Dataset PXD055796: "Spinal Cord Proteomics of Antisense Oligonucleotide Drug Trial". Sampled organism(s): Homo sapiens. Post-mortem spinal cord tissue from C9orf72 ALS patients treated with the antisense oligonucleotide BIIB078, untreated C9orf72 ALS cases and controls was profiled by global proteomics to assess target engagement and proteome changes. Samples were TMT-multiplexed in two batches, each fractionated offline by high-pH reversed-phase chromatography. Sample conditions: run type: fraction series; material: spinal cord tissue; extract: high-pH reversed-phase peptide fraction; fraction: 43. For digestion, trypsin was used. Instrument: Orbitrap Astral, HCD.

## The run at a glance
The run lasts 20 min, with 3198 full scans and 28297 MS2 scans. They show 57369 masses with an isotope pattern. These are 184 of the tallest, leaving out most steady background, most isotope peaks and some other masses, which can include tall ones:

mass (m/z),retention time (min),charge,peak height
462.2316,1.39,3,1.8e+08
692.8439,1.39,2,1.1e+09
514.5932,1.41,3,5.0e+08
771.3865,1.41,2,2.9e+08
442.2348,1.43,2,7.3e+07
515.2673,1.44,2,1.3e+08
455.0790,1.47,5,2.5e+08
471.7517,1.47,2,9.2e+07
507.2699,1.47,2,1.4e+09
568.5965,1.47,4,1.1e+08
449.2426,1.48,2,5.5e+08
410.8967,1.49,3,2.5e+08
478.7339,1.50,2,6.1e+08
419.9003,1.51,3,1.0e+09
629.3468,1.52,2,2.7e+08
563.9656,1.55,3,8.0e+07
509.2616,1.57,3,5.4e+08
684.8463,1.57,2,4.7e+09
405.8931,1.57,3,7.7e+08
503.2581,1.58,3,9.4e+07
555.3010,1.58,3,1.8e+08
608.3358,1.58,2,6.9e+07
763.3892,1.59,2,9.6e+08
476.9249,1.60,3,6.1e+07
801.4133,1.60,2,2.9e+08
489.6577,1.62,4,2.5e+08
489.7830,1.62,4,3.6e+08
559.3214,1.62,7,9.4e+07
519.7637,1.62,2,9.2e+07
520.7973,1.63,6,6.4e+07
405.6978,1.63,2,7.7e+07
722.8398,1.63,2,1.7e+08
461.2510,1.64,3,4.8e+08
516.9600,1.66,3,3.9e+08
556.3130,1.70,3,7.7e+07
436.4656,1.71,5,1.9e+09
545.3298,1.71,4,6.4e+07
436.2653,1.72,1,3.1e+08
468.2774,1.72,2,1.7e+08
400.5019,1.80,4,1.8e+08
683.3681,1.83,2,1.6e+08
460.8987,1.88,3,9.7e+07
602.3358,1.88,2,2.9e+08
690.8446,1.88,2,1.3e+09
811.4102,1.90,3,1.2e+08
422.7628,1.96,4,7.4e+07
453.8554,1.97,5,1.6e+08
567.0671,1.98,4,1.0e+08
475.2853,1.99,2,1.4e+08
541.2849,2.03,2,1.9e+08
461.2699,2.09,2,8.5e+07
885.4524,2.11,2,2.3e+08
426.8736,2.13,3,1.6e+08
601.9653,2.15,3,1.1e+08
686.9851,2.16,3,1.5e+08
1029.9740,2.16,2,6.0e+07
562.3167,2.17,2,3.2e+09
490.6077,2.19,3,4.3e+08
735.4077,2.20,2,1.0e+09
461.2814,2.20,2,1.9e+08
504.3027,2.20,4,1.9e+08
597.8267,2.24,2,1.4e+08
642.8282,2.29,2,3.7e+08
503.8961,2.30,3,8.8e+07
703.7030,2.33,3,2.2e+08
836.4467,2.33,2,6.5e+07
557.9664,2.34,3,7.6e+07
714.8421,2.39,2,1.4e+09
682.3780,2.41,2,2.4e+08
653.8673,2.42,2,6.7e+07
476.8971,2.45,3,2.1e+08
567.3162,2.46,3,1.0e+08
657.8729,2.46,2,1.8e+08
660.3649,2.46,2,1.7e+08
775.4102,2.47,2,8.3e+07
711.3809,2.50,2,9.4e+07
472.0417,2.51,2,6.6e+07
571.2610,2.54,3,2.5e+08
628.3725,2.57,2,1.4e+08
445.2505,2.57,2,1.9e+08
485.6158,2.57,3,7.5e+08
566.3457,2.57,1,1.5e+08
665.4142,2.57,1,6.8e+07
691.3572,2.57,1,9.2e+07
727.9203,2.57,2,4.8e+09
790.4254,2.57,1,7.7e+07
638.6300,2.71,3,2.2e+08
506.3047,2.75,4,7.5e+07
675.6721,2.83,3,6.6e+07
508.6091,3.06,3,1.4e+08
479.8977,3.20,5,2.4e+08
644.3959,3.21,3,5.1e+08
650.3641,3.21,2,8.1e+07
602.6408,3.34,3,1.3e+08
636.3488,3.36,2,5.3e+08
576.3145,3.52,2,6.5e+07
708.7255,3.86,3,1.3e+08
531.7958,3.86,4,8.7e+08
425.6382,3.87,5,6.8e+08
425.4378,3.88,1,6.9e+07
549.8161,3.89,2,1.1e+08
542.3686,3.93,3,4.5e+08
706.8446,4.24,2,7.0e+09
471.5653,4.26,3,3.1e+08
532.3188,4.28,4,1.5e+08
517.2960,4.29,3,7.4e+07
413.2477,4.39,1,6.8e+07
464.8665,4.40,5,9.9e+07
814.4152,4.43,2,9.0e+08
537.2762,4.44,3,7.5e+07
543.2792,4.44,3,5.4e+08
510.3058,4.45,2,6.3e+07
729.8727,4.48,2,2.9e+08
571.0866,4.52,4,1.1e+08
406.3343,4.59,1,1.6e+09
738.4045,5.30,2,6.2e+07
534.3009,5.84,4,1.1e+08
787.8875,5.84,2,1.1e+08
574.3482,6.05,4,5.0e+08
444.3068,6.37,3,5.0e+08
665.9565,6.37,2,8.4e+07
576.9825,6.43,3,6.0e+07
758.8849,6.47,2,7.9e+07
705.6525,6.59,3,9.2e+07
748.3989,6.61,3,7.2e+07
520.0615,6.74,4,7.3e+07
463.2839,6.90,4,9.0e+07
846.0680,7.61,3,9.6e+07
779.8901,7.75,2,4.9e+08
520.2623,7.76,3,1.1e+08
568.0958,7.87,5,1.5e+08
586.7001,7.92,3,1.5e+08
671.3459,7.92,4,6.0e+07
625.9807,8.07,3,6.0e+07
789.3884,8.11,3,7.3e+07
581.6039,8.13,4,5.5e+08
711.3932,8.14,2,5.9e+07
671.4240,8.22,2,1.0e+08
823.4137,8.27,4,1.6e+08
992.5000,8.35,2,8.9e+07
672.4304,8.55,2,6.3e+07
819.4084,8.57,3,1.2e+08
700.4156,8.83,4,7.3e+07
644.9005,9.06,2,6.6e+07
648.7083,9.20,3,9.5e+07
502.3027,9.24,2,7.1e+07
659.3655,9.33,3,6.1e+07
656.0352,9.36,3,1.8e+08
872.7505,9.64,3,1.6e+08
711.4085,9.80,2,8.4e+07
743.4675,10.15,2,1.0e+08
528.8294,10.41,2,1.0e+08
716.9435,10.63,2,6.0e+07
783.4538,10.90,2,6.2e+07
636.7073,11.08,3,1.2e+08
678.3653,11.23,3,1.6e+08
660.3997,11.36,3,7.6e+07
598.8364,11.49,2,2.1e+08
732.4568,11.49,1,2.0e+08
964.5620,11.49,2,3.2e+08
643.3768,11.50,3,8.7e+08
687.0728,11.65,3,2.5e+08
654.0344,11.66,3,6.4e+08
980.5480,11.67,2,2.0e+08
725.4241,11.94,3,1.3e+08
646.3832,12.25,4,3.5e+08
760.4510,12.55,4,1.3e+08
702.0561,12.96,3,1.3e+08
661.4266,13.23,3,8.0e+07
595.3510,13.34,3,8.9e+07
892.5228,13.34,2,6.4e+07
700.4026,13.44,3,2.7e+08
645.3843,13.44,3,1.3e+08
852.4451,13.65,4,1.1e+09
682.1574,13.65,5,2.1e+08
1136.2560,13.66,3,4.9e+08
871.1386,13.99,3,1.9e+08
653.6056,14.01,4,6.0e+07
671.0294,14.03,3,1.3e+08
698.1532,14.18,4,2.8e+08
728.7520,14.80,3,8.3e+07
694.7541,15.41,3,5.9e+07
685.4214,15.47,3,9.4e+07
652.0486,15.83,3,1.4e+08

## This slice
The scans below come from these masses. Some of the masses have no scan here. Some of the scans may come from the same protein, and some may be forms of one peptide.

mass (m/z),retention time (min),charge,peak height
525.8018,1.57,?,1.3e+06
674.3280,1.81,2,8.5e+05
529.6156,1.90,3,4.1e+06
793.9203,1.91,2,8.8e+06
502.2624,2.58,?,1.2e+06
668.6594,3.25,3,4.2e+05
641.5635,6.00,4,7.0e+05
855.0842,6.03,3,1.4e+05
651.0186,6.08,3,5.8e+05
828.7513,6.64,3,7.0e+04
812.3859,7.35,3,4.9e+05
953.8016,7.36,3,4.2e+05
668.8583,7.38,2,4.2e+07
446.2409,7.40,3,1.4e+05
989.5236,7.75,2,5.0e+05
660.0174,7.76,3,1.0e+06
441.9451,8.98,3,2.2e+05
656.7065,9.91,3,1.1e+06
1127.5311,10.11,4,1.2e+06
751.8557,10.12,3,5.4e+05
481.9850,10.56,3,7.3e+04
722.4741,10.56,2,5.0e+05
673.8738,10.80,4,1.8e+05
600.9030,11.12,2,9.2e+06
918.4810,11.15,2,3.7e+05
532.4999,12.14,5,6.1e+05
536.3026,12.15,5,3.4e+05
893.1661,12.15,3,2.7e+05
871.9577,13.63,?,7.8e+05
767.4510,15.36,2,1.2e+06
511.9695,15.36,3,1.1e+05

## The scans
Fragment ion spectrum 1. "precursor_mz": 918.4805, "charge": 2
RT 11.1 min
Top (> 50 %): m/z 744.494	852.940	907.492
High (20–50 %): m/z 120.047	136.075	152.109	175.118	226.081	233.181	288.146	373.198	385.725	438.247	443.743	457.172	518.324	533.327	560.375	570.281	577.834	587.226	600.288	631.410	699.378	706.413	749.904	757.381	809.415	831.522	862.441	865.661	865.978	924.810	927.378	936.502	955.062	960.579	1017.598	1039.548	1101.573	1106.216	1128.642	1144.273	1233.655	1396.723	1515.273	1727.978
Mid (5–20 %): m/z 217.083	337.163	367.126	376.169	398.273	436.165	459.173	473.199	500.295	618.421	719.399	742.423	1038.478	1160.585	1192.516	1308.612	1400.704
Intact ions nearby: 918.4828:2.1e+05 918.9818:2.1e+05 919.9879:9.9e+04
ID: (tmtpro)-GVGIISEGNETVEDI
Assignment confidence: secure
From: Sodium/potassium-transporting ATPase subunit alpha-1 (ATP1A1, P05023) (or a close relative)
Annotation: 376.169: y3 | 518.324: b3 | 631.410: b4 | 744.494: b5 | 831.522: b6 | 960.579: b7 | 1017.598: b8

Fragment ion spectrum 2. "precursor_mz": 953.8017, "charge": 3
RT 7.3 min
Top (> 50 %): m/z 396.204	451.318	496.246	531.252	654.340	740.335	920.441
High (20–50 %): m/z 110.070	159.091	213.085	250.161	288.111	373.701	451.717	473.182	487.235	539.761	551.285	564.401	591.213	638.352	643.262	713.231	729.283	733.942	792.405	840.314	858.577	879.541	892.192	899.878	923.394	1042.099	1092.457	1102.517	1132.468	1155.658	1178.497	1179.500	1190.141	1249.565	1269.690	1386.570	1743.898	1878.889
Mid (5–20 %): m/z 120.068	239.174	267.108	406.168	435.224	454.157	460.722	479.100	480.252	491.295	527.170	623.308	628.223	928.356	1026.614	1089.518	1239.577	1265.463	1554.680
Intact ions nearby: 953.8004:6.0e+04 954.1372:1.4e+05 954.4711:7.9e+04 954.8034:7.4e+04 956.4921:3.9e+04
ID: (tmtpro)-YGEHEASPDN(deam)GQNEFSDIIK(tmtpro)
Assignment confidence: probable
From: Utrophin (UTRN, P46939)
Annotation: 110.070: immonium H | 396.204: b4(2+) | 451.318: y1 | 451.717: b5-H2O(2+) | 460.722: b5(2+) | 487.235: b6-H2O(2+) | 496.246: b6(2+) | 539.761: b7(2+) | 564.401: y2 | 654.340: b3 | 879.541: y5 | 920.441: b5 | 1026.614: y6 | 1155.658: y7 | 1269.690: y8

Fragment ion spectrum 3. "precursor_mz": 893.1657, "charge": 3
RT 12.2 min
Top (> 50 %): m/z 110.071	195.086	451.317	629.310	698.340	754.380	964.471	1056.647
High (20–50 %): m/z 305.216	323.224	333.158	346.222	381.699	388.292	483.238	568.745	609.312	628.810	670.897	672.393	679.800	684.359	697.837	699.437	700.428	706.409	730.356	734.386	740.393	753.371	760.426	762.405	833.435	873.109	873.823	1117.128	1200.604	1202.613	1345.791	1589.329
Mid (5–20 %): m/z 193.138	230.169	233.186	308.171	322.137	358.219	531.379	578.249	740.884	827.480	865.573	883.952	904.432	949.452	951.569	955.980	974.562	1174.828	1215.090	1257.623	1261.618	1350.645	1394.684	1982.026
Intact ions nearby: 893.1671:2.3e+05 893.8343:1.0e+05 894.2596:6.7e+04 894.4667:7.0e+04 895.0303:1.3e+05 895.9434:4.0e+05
ID: (tmtpro)-GPSSEAMHVGHLIPFIFTK(tmtpro) at M+1
Assignment confidence: secure
From: Tryptophan--tRNA ligase, cytoplasmic (WARS1, P23381)
Annotation: 110.071: immonium H | 305.216: tag ion | 308.171: internal-GHL | 451.317: y1 | 629.310: b10(2+) | 697.837: b11(2+) | 698.340: b11(2+) 13C | 699.437: y3 | 754.380: b12(2+) | 762.405: b5 | 833.435: b6 | 964.471: b7 | 1056.647: y6 | 1200.604: b9 | 1257.623: b10 | 1394.684: b11

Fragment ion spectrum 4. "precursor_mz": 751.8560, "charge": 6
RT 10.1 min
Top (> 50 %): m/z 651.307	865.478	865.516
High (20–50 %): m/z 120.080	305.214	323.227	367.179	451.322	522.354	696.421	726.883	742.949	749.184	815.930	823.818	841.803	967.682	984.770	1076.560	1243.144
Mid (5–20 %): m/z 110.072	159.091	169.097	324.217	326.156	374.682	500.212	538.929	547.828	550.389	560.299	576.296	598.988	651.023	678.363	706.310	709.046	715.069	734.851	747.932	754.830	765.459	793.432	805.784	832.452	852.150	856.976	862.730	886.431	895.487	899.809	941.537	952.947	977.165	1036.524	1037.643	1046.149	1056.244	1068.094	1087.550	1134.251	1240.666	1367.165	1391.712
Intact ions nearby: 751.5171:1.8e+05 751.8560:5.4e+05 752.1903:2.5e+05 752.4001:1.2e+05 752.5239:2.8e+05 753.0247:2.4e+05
ID: (tmtpro)-ADC(cam)PPGN(deam)PAPTSNHGPDATEAEEDFVDPWTVQTSSAK(tmtpro) at M+1
Assignment confidence: outside chance
Close rivals: (tmtpro)-ADC(cam)PPGNPAPTSN(deam)HGPDATEAEEDFVDPWTVQTSSAK(tmtpro) at M+1 - outside chance
From: Tryptophan--tRNA ligase, cytoplasmic (WARS1, P23381), if the peptide is right
Annotation for the leading candidate: 110.072: immonium H | 120.080: immonium F | 159.091: immonium W | 305.214: tag ion | 451.322: y1 | 522.354: y2 | 651.307: b3 | 696.421: y4

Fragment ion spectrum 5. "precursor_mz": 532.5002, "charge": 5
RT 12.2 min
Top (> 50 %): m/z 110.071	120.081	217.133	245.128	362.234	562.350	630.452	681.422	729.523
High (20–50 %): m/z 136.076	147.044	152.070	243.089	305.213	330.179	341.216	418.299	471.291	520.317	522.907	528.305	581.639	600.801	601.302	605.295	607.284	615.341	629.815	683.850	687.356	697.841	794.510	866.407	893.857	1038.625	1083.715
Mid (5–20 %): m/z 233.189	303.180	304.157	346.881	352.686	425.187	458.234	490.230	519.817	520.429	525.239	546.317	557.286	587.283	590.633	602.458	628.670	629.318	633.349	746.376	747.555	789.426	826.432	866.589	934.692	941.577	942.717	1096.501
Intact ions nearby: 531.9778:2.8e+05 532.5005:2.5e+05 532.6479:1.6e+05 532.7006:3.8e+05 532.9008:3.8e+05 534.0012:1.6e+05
ID: (tmtpro)-GPSSEAMHVGHLIPFIFT(-h2o)K(tmtpro)
Assignment confidence: probable
From: Tryptophan--tRNA ligase, cytoplasmic (WARS1, P23381)
Annotation: 110.071: immonium H | 120.081: immonium F | 305.213: tag ion | 341.216: y3(2+) | 362.234: b1 | 471.291: y5(2+) | 519.817: y6(2+) | 528.305: b3-H2O | 546.317: b3 | 600.801: b9(2+) | 601.302: b9(2+) 13C | 615.341: b4-H2O | 629.318: b10(2+) | 633.349: b4 | 681.422: y3 | 697.841: b11(2+) | 794.510: y4 | 941.577: y5 | 1038.625: y6

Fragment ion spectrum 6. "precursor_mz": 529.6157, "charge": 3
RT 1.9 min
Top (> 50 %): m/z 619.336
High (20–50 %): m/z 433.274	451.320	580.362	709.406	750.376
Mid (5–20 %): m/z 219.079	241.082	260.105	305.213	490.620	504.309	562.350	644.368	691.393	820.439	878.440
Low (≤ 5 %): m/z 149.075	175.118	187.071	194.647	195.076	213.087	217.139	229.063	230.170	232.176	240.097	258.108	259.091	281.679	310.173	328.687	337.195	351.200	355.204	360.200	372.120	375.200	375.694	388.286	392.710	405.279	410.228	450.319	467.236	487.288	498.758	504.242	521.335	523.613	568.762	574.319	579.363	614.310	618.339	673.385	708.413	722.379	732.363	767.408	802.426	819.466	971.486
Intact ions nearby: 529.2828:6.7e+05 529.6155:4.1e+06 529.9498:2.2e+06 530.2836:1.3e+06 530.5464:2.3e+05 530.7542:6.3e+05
ID: (tmtpro)-QADMQEEK(tmtpro)
Assignment confidence: secure
From: Puromycin-sensitive aminopeptidase (NPEPPS, P55786)
Annotation: 187.071: internal-AD | 240.097: internal-QE-H2O | 241.082: internal-EE-H2O | 258.108: internal-QE | 259.091: internal-EE | 260.105: internal-MQ | 281.679: y2-H2O(2+) | 305.213: tag ion | 355.204: y3(2+) | 405.279: a1 | 410.228: y4-H2O(2+) | 433.274: b1 | 451.320: y1 | 487.288: b2-NH3 | 504.309: b2 | 523.613: precursor-H2O(3+) | 562.350: y2-H2O | 580.362: y2 | 619.336: b3 | 691.393: y3-H2O | 709.406: y3 | 722.379: a4 | 732.363: b4-H2O | 750.376: b4 | 820.439: y4-NH3 | 878.440: b5

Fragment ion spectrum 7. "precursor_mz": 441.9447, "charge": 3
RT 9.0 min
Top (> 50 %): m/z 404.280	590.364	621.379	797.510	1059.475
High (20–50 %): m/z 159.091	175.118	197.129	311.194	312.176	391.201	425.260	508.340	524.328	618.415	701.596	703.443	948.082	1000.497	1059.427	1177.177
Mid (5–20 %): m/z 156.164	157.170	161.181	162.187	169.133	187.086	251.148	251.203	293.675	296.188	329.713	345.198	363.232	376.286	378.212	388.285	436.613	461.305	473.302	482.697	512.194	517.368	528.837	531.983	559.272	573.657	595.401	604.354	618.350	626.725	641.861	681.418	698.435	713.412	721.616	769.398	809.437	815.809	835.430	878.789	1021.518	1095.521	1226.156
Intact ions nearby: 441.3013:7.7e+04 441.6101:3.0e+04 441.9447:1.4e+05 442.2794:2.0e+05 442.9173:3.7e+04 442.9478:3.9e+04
ID: (tmtpro)-VWLPVLHR
Assignment confidence: secure
From: Utrophin (UTRN, P46939) (or a close relative)
Annotation: 159.091: immonium W | 175.118: y1 | 311.194: y5(2+) | 312.176: y2 | 376.286: a1 | 404.280: b1 | 425.260: y3 | 524.328: y4 | 590.364: b2 | 604.354: y5-NH3 | 621.379: y5 | 703.443: b3

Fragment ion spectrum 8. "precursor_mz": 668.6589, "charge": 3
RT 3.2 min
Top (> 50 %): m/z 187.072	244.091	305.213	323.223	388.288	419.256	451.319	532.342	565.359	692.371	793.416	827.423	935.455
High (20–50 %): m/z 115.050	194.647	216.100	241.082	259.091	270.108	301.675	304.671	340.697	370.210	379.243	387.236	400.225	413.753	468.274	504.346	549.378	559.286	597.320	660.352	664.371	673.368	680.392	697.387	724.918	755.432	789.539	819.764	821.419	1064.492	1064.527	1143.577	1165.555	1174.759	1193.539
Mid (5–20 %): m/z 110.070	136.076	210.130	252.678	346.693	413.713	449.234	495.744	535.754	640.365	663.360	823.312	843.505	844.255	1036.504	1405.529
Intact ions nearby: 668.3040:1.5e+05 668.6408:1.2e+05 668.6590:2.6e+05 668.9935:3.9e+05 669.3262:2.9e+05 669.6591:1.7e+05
ID: (tmtpro)-NIC(cam)EGGEEMDNK(tmtpro)
Assignment confidence: secure
From: DNA-directed RNA polymerase II subunit RPB1 (POLR2A, P24928)
Annotation: 244.091: internal-EGG | 305.213: tag ion | 340.697: y3(2+) | 419.256: b1 | 451.319: y1 | 504.346: a2 | 532.342: b2 | 565.359: y2 | 663.360: y3-NH3 | 664.371: a3 | 680.392: y3 | 692.371: b3 | 793.416: y4-H2O | 821.419: b4 | 935.455: b6 | 1036.504: a7 | 1064.492: b7 | 1165.555: y8-H2O | 1193.539: b8

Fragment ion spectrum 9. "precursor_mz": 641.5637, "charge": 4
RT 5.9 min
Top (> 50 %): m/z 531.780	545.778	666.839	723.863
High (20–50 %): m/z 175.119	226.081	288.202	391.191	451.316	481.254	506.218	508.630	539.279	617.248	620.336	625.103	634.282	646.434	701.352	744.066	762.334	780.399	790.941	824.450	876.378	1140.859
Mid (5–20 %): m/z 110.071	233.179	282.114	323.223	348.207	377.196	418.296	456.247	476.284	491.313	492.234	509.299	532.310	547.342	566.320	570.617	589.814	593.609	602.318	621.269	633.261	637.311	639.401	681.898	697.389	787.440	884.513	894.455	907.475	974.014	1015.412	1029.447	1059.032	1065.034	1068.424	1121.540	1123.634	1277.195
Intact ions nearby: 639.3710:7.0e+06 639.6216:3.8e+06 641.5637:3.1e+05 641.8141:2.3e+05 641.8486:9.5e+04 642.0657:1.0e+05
ID: (tmtpro)-LDYQHEIENLQNQQDSER
Assignment confidence: secure
From: CAP-Gly domain-containing linker protein 1 (CLIP1, P30622)
Annotation: 110.071: immonium H | 175.119: y1 | 391.191: y3 | 418.296: b1 | 481.254: b5(2+) | 506.218: y4 | 545.778: b6(2+) | 602.318: b7(2+) | 617.248: y5-NH3 | 634.282: y5 | 637.311: precursor-NH3(4+) | 666.839: b8(2+) | 723.863: b9(2+) | 762.334: y6 | 780.399: b10(2+) | 824.450: b4 | 876.378: y7 | 1121.540: b16-H2O(2+)

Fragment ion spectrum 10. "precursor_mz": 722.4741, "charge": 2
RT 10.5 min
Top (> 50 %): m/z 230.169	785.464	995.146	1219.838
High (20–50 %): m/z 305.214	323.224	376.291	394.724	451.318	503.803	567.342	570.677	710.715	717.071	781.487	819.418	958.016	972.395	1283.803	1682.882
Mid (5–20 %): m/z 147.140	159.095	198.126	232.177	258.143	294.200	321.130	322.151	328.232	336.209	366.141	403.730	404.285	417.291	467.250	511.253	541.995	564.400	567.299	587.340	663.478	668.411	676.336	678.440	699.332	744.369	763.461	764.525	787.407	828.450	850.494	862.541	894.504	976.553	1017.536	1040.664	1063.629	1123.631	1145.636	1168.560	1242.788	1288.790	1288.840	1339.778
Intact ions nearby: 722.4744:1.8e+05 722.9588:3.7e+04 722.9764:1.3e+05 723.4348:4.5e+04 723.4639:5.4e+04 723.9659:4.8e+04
ID: (tmtpro)-VYLTVLK(tmtpro)
Assignment confidence: secure
From: Puromycin-sensitive aminopeptidase (NPEPPS, P55786)
Annotation: 305.214: tag ion | 376.291: a1 | 404.285: b1 | 451.318: y1 | 564.400: y2 | 567.342: b2 | 663.478: y3 | 763.461: b4-H2O | 764.525: y4 | 781.487: b4 | 862.541: b5-H2O | 1040.664: y6

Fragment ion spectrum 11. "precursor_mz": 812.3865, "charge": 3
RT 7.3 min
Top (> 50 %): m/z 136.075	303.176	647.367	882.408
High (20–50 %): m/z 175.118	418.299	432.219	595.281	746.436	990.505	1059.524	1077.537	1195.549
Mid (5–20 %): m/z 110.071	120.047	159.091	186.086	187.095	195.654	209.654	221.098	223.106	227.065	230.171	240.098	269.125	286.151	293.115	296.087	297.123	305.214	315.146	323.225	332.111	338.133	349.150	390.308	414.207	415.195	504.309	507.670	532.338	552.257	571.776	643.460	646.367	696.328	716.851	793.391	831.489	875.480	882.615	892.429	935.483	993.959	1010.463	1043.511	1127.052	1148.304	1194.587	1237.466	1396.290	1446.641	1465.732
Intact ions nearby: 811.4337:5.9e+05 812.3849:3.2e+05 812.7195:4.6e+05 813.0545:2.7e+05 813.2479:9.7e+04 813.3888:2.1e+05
ID: (tmtpro)-INDVEDSYGQQWTYEQR
Assignment confidence: secure
From: Sodium/potassium-transporting ATPase subunit alpha-1 (ATP1A1, P05023)
Annotation: 136.075: immonium Y | 159.091: immonium W | 175.118: y1 | 186.086: internal-GQ | 286.151: y2-NH3 | 293.115: internal-YE | 303.176: y2 | 305.214: tag ion | 315.146: internal-QW | 349.150: internal-YGQ | 390.308: a1 | 414.207: y3-H2O | 415.195: y3-NH3 | 418.299: b1 | 432.219: y3 | 532.338: b2 | 595.281: y4 | 647.367: b3 | 696.328: y5 | 746.436: b4 | 875.480: b5 | 882.408: y6 | 990.505: b6 | 1010.463: y7 | 1059.524: b7-H2O | 1077.537: b7 | 1195.549: y9

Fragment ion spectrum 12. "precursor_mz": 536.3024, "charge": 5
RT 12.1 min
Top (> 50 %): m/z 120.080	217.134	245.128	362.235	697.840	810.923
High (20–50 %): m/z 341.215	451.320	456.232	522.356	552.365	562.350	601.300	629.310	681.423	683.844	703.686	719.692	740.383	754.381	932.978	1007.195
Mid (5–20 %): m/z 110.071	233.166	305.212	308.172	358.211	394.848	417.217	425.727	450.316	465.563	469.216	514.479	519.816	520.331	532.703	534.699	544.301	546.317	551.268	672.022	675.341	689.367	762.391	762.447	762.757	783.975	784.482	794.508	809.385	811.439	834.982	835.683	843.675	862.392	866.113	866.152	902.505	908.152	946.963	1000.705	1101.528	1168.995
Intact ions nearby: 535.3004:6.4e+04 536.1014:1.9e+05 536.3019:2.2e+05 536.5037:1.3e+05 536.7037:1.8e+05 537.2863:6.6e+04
ID: (tmtpro)-GPSSEAMHVGHLIPFIFTK(tmtpro) at M+1
Assignment confidence: secure
From: Tryptophan--tRNA ligase, cytoplasmic (WARS1, P23381)
Annotation: 110.071: immonium H | 120.080: immonium F | 217.134: internal-PF-CO | 245.128: internal-PF | 305.212: tag ion | 308.172: internal-GHL | 341.215: y3-H2O(2+) | 358.211: internal-IPF | 362.235: b1 | 451.320: y1 | 465.563: b11(3+) | 519.816: y6-H2O(2+) | 546.317: b3 | 551.268: b8(2+) | 552.365: y2 | 629.310: b10(2+) | 681.423: y3-H2O | 697.840: b11(2+) | 754.381: b12(2+) | 762.391: b5 | 794.508: y4-H2O | 810.923: b13(2+) | 932.978: b15(2+) | 1101.528: b8

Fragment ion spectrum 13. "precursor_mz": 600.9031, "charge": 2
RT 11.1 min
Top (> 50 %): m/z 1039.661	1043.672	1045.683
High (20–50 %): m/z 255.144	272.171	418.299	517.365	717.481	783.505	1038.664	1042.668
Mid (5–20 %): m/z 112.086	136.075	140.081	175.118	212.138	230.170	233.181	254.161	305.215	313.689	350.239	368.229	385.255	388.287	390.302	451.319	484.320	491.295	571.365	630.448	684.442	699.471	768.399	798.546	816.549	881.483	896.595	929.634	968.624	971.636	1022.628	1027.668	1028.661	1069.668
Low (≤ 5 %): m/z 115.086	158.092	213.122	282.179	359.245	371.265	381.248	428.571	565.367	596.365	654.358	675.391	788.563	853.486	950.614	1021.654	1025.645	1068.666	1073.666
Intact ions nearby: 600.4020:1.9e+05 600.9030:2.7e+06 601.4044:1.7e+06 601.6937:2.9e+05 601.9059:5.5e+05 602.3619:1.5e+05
ID: (tmtpro)-LVLSVLPR
Assignment confidence: secure
From: Adenylate cyclase type 8 (ADCY8, P40145)
Annotation: 112.086: immonium R-NH3 | 158.092: y1-NH3 | 175.118: y1 | 254.161: y2-H2O | 255.144: y2-NH3 | 272.171: y2 | 305.215: tag ion | 368.229: y3-NH3 | 385.255: y3 | 390.302: a1 | 418.299: b1 | 484.320: y4 | 517.365: b2 | 630.448: b3 | 684.442: y6 | 699.471: b4-H2O | 717.481: b4 | 783.505: y7 | 798.546: b5-H2O | 816.549: b5 | 929.634: b6

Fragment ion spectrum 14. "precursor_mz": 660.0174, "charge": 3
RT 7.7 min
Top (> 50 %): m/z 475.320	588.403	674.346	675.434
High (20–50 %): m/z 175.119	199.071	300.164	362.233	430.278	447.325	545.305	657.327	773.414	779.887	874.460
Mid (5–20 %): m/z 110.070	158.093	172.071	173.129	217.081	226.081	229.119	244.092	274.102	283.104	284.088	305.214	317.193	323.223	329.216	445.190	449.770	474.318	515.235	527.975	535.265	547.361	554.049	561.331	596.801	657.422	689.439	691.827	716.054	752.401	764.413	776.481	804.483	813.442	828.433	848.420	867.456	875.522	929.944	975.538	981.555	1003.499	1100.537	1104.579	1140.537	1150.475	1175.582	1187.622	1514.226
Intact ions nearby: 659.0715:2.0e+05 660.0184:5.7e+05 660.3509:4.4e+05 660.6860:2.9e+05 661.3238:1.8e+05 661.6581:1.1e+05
ID: (tmtpro)-GIISEGNETVEDIAAR
Assignment confidence: secure
From: Sodium/potassium-transporting ATPase subunit alpha-1 (ATP1A1, P05023) (or a close relative)
Annotation: 158.093: y1-NH3 | 172.071: internal-GN | 175.119: y1 | 199.071: internal-SE-H2O | 217.081: internal-SE | 226.081: internal-NE-H2O | 229.119: internal-VE | 244.092: internal-NE | 274.102: internal-SEG | 300.164: y3-NH3 | 305.214: tag ion | 317.193: y3 | 362.233: b1 | 430.278: y4 | 445.190: internal-TVED | 447.325: a2 | 475.320: b2 | 545.305: y5 | 588.403: b3 | 657.327: y6-NH3 | 657.422: b4-H2O | 674.346: y6 | 675.434: b4 | 773.414: y7 | 776.481: a5 | 804.483: b5 | 874.460: y8 | 975.538: b7 | 1003.499: y9 | 1104.579: b8 | 1187.622: b9-H2O

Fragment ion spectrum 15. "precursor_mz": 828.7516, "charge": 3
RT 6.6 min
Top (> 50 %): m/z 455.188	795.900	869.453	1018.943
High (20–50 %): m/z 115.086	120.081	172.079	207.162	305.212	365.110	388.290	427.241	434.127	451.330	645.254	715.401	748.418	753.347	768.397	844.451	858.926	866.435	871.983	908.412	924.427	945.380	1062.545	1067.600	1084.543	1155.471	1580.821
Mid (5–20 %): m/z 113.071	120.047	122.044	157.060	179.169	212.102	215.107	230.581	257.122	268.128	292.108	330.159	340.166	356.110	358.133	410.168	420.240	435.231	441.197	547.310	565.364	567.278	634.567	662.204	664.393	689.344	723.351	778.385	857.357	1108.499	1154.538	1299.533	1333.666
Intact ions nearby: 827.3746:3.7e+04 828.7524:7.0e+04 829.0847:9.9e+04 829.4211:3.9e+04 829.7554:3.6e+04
ID: (tmtpro)-DM(ox)ADLPVPNQDVTSDDK(tmtpro)
Assignment confidence: probable
From: RalBP1-associated Eps domain-containing protein 2 (REPS2, Q8NFH8)
Annotation: 305.212: tag ion | 420.240: b1 | 435.231: y5(2+) | 567.278: b2 | 689.344: b4-CH4SO | 753.347: b4 | 768.397: y4 | 866.435: b5 | 869.453: y5 | 1062.545: b7

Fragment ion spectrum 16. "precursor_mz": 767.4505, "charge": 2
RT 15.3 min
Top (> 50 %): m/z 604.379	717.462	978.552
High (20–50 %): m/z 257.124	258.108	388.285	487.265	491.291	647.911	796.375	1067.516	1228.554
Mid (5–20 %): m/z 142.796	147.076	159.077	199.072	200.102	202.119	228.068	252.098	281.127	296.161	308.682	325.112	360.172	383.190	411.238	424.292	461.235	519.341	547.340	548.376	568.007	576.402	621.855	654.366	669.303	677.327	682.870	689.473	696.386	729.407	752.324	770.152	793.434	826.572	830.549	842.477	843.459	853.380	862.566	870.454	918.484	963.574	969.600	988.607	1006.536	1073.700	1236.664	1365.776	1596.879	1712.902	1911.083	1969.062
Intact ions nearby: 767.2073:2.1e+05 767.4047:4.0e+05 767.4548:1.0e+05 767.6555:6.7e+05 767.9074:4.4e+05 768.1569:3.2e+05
ID: (tmtpro)-WLLLTGISAQQ
Assignment confidence: secure
From: Clathrin heavy chain 1 (CLTC, Q00610)
Annotation: 147.076: y1 | 257.124: y2-H2O | 258.108: y2-NH3 | 491.291: b1 | 604.379: b2 | 689.473: a3 | 717.462: b3 | 830.549: b4 | 988.607: b6

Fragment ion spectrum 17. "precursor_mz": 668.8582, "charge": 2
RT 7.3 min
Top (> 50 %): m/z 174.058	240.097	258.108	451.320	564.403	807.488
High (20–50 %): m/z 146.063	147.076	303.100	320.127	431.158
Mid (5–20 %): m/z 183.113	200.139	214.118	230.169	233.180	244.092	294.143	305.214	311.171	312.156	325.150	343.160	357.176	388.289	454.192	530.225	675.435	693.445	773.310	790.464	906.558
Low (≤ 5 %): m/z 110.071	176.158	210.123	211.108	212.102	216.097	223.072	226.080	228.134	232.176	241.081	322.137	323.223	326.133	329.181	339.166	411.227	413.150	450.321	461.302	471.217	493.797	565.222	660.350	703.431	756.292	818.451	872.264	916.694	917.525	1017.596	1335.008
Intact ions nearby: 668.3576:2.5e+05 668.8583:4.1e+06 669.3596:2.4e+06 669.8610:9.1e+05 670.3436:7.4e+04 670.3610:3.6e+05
ID: (ac)-MEQVNELK(tmtpro)
Assignment confidence: secure
From: Stress-induced-phosphoprotein 1 (STIP1, P31948)
Annotation: 146.063: a1 | 174.058: b1 | 200.139: internal-QV-CO | 214.118: internal-VN | 216.097: internal-NE-CO | 226.080: internal-NE-H2O | 228.134: internal-QV | 240.097: internal-EQ-H2O | 244.092: internal-NE | 258.108: internal-EQ | 303.100: b2 | 305.214: tag ion | 325.150: internal-VNE-H2O | 339.166: internal-EQV-H2O | 343.160: internal-VNE | 357.176: internal-EQV | 413.150: b3-H2O | 431.158: b3 | 451.320: y1 | 471.217: internal-EQVN | 530.225: b4 | 564.403: y2 | 660.350: precursor-NH3(2+) | 675.435: y3-H2O | 693.445: y3 | 756.292: b6-NH3 | 773.310: b6 | 790.464: y4-NH3 | 807.488: y4 | 906.558: y5 | 1017.596: y6-NH3

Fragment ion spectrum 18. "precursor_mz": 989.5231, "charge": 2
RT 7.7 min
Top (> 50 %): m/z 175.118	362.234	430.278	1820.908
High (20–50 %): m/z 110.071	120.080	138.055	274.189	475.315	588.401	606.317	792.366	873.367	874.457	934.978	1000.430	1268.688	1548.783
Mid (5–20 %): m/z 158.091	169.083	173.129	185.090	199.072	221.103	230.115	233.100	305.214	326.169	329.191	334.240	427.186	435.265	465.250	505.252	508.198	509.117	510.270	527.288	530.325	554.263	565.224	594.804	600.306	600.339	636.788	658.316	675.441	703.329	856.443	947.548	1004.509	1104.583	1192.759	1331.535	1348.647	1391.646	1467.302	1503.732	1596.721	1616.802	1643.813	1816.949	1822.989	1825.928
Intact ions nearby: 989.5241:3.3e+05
Same neutral mass as scan 14, in a different charge state and at about the same time. Recurring here: scan 14's b1, b2, b3, b4, b8, y1, y4 and y8.
ID: (tmtpro)-GIISEGNETVEDIAAR
Assignment confidence: favoured
From: Sodium/potassium-transporting ATPase subunit alpha-1 (ATP1A1, P05023) (or a close relative), if the peptide is right
Annotation: 158.091: y1-NH3 | 175.118: y1 | 305.214: tag ion | 334.240: a1 | 362.234: b1 | 430.278: y4 | 475.315: b2 | 527.288: y5-H2O | 588.401: b3 | 675.441: b4 | 856.443: y8-H2O | 874.457: y8 | 1104.583: b8 | 1503.732: y14 | 1548.783: b12 | 1616.802: y15 | 1643.813: b13-H2O

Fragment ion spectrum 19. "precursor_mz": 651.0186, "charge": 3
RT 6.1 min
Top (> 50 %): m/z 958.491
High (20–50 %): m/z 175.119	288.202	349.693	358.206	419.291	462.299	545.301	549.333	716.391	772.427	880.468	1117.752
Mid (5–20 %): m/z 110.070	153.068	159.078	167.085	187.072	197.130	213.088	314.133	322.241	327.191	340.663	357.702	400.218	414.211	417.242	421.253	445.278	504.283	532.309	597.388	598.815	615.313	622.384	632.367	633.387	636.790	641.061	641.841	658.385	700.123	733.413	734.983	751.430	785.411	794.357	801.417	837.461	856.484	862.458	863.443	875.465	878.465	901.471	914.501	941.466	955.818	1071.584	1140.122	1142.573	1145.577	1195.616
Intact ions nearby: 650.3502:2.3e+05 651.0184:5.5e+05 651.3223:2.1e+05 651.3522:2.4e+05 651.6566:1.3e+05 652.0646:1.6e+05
ID: (tmtpro)-R(cit)STTELGENLQELR
Assignment confidence: probable
From: Utrophin (UTRN, P46939)
Annotation: 159.078: internal-GE-CO | 175.119: y1 | 187.072: internal-GE | 288.202: y2 | 400.218: y3-NH3 | 417.242: y3 | 462.299: b1 | 532.309: b2-NH3 | 545.301: y4 | 549.333: b2 | 622.384: a3 | 632.367: b3-H2O | 658.385: y5 | 733.413: b4-H2O | 751.430: b4 | 772.427: y6 | 862.458: b5-H2O | 863.443: b5-NH3 | 880.468: b5 | 901.471: y7 | 941.466: y8-NH3 | 958.491: y8 | 1071.584: y9

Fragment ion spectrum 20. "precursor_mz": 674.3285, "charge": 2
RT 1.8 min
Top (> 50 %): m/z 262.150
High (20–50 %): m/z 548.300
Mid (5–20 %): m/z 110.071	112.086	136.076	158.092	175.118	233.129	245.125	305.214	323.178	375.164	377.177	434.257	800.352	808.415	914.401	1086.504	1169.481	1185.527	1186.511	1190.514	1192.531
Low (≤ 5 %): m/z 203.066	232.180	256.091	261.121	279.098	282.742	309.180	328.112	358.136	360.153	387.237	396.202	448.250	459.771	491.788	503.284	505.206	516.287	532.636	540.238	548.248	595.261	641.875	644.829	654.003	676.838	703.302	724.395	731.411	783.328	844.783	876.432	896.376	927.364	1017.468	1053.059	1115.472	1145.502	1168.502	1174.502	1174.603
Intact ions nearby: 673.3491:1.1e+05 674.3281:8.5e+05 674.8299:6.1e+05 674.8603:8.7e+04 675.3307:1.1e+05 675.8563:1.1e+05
ID: (tmtpro)-ENPYYDSR
Assignment confidence: secure
From: Clathrin heavy chain 1 (CLTC, Q00610)
Annotation: 112.086: immonium R-NH3 | 136.076: immonium Y | 158.092: y1-NH3 | 175.118: y1 | 203.066: internal-DS | 233.129: internal-PY-CO | 245.125: y2-NH3 | 261.121: internal-PY | 262.150: y2 | 279.098: internal-YD | 305.214: tag ion | 360.153: y3-NH3 | 375.164: internal-NPY | 377.177: y3 | 434.257: b1 | 540.238: y4 | 548.300: b2 | 703.302: y5 | 783.328: y6-NH3 | 800.352: y6 | 808.415: b4 | 896.376: y7-H2O | 914.401: y7 | 1086.504: b6

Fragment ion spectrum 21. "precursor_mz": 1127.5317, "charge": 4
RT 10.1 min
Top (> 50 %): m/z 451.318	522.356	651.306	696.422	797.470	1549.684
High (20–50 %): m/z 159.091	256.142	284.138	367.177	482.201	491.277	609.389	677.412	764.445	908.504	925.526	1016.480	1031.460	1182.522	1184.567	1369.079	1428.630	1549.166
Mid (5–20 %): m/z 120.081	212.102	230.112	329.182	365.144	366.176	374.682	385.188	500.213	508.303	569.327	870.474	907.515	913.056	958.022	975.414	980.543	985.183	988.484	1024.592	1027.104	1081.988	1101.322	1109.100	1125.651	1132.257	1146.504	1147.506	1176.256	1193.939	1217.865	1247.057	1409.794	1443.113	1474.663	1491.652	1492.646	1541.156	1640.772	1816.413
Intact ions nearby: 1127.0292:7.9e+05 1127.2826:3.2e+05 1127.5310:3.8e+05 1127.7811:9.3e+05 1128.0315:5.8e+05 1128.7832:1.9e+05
ID: (tmtpro)-ADC(cam)PPGNPAPTSN(deam)HGPDATEAEEDFVDPWTVQTSSAK(tmtpro) at M+2
Assignment confidence: probable
From: Tryptophan--tRNA ligase, cytoplasmic (WARS1, P23381)
Annotation: 120.081: immonium F | 159.091: immonium W | 212.102: internal-NP | 230.112: internal-QT | 256.142: internal-PW-CO | 284.138: internal-PW | 329.182: internal-TVQ | 366.176: internal-PPGN | 367.177: internal-PWT-H2O | 385.188: internal-PWT | 451.318: y1 | 491.277: b2 | 500.213: internal-DPWT | 522.356: y2 | 609.389: y3 | 651.306: b3 | 696.422: y4 | 797.470: y5 | 907.515: y6-H2O | 908.504: y6-NH3 | 925.526: y6 | 988.484: a7 | 1016.480: b7 | 1024.592: y7 | 1031.460: b18(2+) | 1081.988: b19(2+) | 1125.651: y8 | 1146.504: b20(2+) | 1184.567: b9 | 1491.652: b26(2+) | 1549.166: b27(2+)

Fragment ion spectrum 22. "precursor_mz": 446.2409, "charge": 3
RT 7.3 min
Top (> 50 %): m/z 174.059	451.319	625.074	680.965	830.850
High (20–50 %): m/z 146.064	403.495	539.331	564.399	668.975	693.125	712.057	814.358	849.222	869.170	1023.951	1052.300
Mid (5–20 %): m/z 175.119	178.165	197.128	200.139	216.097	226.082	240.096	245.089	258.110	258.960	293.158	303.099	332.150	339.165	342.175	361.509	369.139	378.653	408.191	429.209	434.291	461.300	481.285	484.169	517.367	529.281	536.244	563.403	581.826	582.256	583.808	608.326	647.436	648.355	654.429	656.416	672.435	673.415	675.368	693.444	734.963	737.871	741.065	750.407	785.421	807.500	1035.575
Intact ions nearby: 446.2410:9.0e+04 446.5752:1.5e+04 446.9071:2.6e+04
Same neutral mass as scan 17, in a different charge state and at about the same time. Recurring here: that scan's b1, b2, y1, y2, y3 and y4.
ID: (ac)-MEQVNELK(tmtpro)
Assignment confidence: secure
From: Stress-induced-phosphoprotein 1 (STIP1, P31948)
Annotation: 146.064: a1 | 174.059: b1 | 303.099: b2 | 434.291: y1-NH3 | 451.319: y1 | 564.399: y2 | 693.444: y3 | 807.500: y4

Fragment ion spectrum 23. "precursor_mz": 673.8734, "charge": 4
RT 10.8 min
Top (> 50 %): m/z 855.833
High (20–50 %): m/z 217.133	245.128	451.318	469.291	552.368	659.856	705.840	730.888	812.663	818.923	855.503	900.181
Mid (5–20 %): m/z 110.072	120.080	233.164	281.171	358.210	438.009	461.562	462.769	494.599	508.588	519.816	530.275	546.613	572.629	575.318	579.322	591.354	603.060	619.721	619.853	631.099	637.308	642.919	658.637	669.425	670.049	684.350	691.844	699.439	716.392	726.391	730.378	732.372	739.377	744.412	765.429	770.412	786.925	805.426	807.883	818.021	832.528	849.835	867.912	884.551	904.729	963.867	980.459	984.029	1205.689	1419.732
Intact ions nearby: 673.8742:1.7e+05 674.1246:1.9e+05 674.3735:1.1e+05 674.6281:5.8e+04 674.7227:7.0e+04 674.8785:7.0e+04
ID: (tmtpro)-GPSSEAM(ox)HVGHLIPFIFTK(tmtpro)
Assignment confidence: secure
From: Tryptophan--tRNA ligase, cytoplasmic (WARS1, P23381)
Annotation: 110.072: immonium H | 120.080: immonium F | 358.210: internal-IPF | 451.318: y1 | 508.588: b12(3+) | 519.816: y6-H2O(2+) | 552.368: y2 | 637.308: b10(2+) | 699.439: y3 | 705.840: b11(2+) | 716.392: y16(3+) | 818.923: b13(2+) | 980.459: b7

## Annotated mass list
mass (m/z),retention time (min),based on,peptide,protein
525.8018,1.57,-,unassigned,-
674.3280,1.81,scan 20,(tmtpro)-ENPYYDSR,CLTC
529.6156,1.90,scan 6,(tmtpro)-QADMQEEK(tmtpro),NPEPPS
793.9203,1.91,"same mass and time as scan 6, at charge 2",(tmtpro)-QADMQEEK(tmtpro),NPEPPS
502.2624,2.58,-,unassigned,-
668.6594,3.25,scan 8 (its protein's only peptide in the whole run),(tmtpro)-NIC(cam)EGGEEMDNK(tmtpro),POLR2A (rests on one peptide)
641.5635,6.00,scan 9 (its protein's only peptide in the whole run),(tmtpro)-LDYQHEIENLQNQQDSER,CLIP1 (rests on one peptide)
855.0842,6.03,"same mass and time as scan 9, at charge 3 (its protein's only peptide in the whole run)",(tmtpro)-LDYQHEIENLQNQQDSER,CLIP1 (rests on one peptide)
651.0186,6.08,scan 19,(tmtpro)-R(cit)STTELGENLQELR,UTRN
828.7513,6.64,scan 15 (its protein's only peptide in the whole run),(tmtpro)-DM(ox)ADLPVPNQDVTSDDK(tmtpro),REPS2 (rests on one peptide)
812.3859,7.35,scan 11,(tmtpro)-INDVEDSYGQQWTYEQR,ATP1A1
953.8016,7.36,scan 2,(tmtpro)-YGEHEASPDN(deam)GQNEFSDIIK(tmtpro),UTRN
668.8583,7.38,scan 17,(ac)-MEQVNELK(tmtpro),STIP1
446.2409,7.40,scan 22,(ac)-MEQVNELK(tmtpro),STIP1
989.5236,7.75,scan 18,(tmtpro)-GIISEGNETVEDIAAR (uncertain),"ATP1A1 (or a close relative), if the peptide is right"
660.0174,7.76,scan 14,(tmtpro)-GIISEGNETVEDIAAR,ATP1A1 (or a close relative)
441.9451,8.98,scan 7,(tmtpro)-VWLPVLHR,UTRN (or a close relative)
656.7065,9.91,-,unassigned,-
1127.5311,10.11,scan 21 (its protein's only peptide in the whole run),(tmtpro)-ADC(cam)PPGNPAPTSN(deam)HGPDATEAEEDFVDPWTVQTSSAK(tmtpro) at M+2,WARS1 (rests on one peptide)
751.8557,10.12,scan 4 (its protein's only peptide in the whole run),(tmtpro)-ADC(cam)PPGN(deam)PAPTSNHGPDATEAEEDFVDPWTVQTSSAK(tmtpro) at M+1 (only a guess),"WARS1, if the peptide is right (rests on one peptide)"
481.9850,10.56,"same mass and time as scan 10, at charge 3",(tmtpro)-VYLTVLK(tmtpro),NPEPPS
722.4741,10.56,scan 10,(tmtpro)-VYLTVLK(tmtpro),NPEPPS
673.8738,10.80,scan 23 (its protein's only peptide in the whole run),(tmtpro)-GPSSEAM(ox)HVGHLIPFIFTK(tmtpro),WARS1 (rests on one peptide)
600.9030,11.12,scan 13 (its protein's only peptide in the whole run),(tmtpro)-LVLSVLPR,ADCY8 (rests on one peptide)
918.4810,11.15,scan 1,(tmtpro)-GVGIISEGNETVEDI,ATP1A1 (or a close relative)
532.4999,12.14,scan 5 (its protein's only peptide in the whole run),(tmtpro)-GPSSEAMHVGHLIPFIFT(-h2o)K(tmtpro),WARS1 (rests on one peptide)
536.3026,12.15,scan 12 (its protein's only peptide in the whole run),(tmtpro)-GPSSEAMHVGHLIPFIFTK(tmtpro) at M+1,WARS1 (rests on one peptide)
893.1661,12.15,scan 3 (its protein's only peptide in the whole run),(tmtpro)-GPSSEAMHVGHLIPFIFTK(tmtpro) at M+1,WARS1 (rests on one peptide)
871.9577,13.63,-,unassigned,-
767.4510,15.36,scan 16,(tmtpro)-WLLLTGISAQQ,CLTC
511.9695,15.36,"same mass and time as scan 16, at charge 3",(tmtpro)-WLLLTGISAQQ,CLTC

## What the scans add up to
- Scans 1, 11 and 14: 3 peptides of Sodium/potassium-transporting ATPase subunit alpha-1 (ATP1A1, P05023). These scans cover residues 630-647 and 895-911 of its 1023 residues. 2 of the peptides could also come from a close relative. Scan 18 may belong here too.
- Scans 2, 7 and 19: 3 peptides of Utrophin (UTRN, P46939). These scans cover residues 4-23, 2110-2123 and 3050-3057 of its 3433 residues. 1 of the peptides could also come from a close relative.
- Scans 3, 5, 12, 21 and 23: 2 peptides of Tryptophan--tRNA ligase, cytoplasmic (WARS1, P23381). These scans cover residues 60-96 and 163-181 of its 471 residues. Scan 4 may belong here too.
- Scans 6 and 10: 2 peptides of Puromycin-sensitive aminopeptidase (NPEPPS, P55786). These scans cover residues 747-753 and 769-776 of its 919 residues.
- Scans 16 and 20: 2 peptides of Clathrin heavy chain 1 (CLTC, Q00610). These scans cover residues 164-174 and 896-903 of its 1675 residues.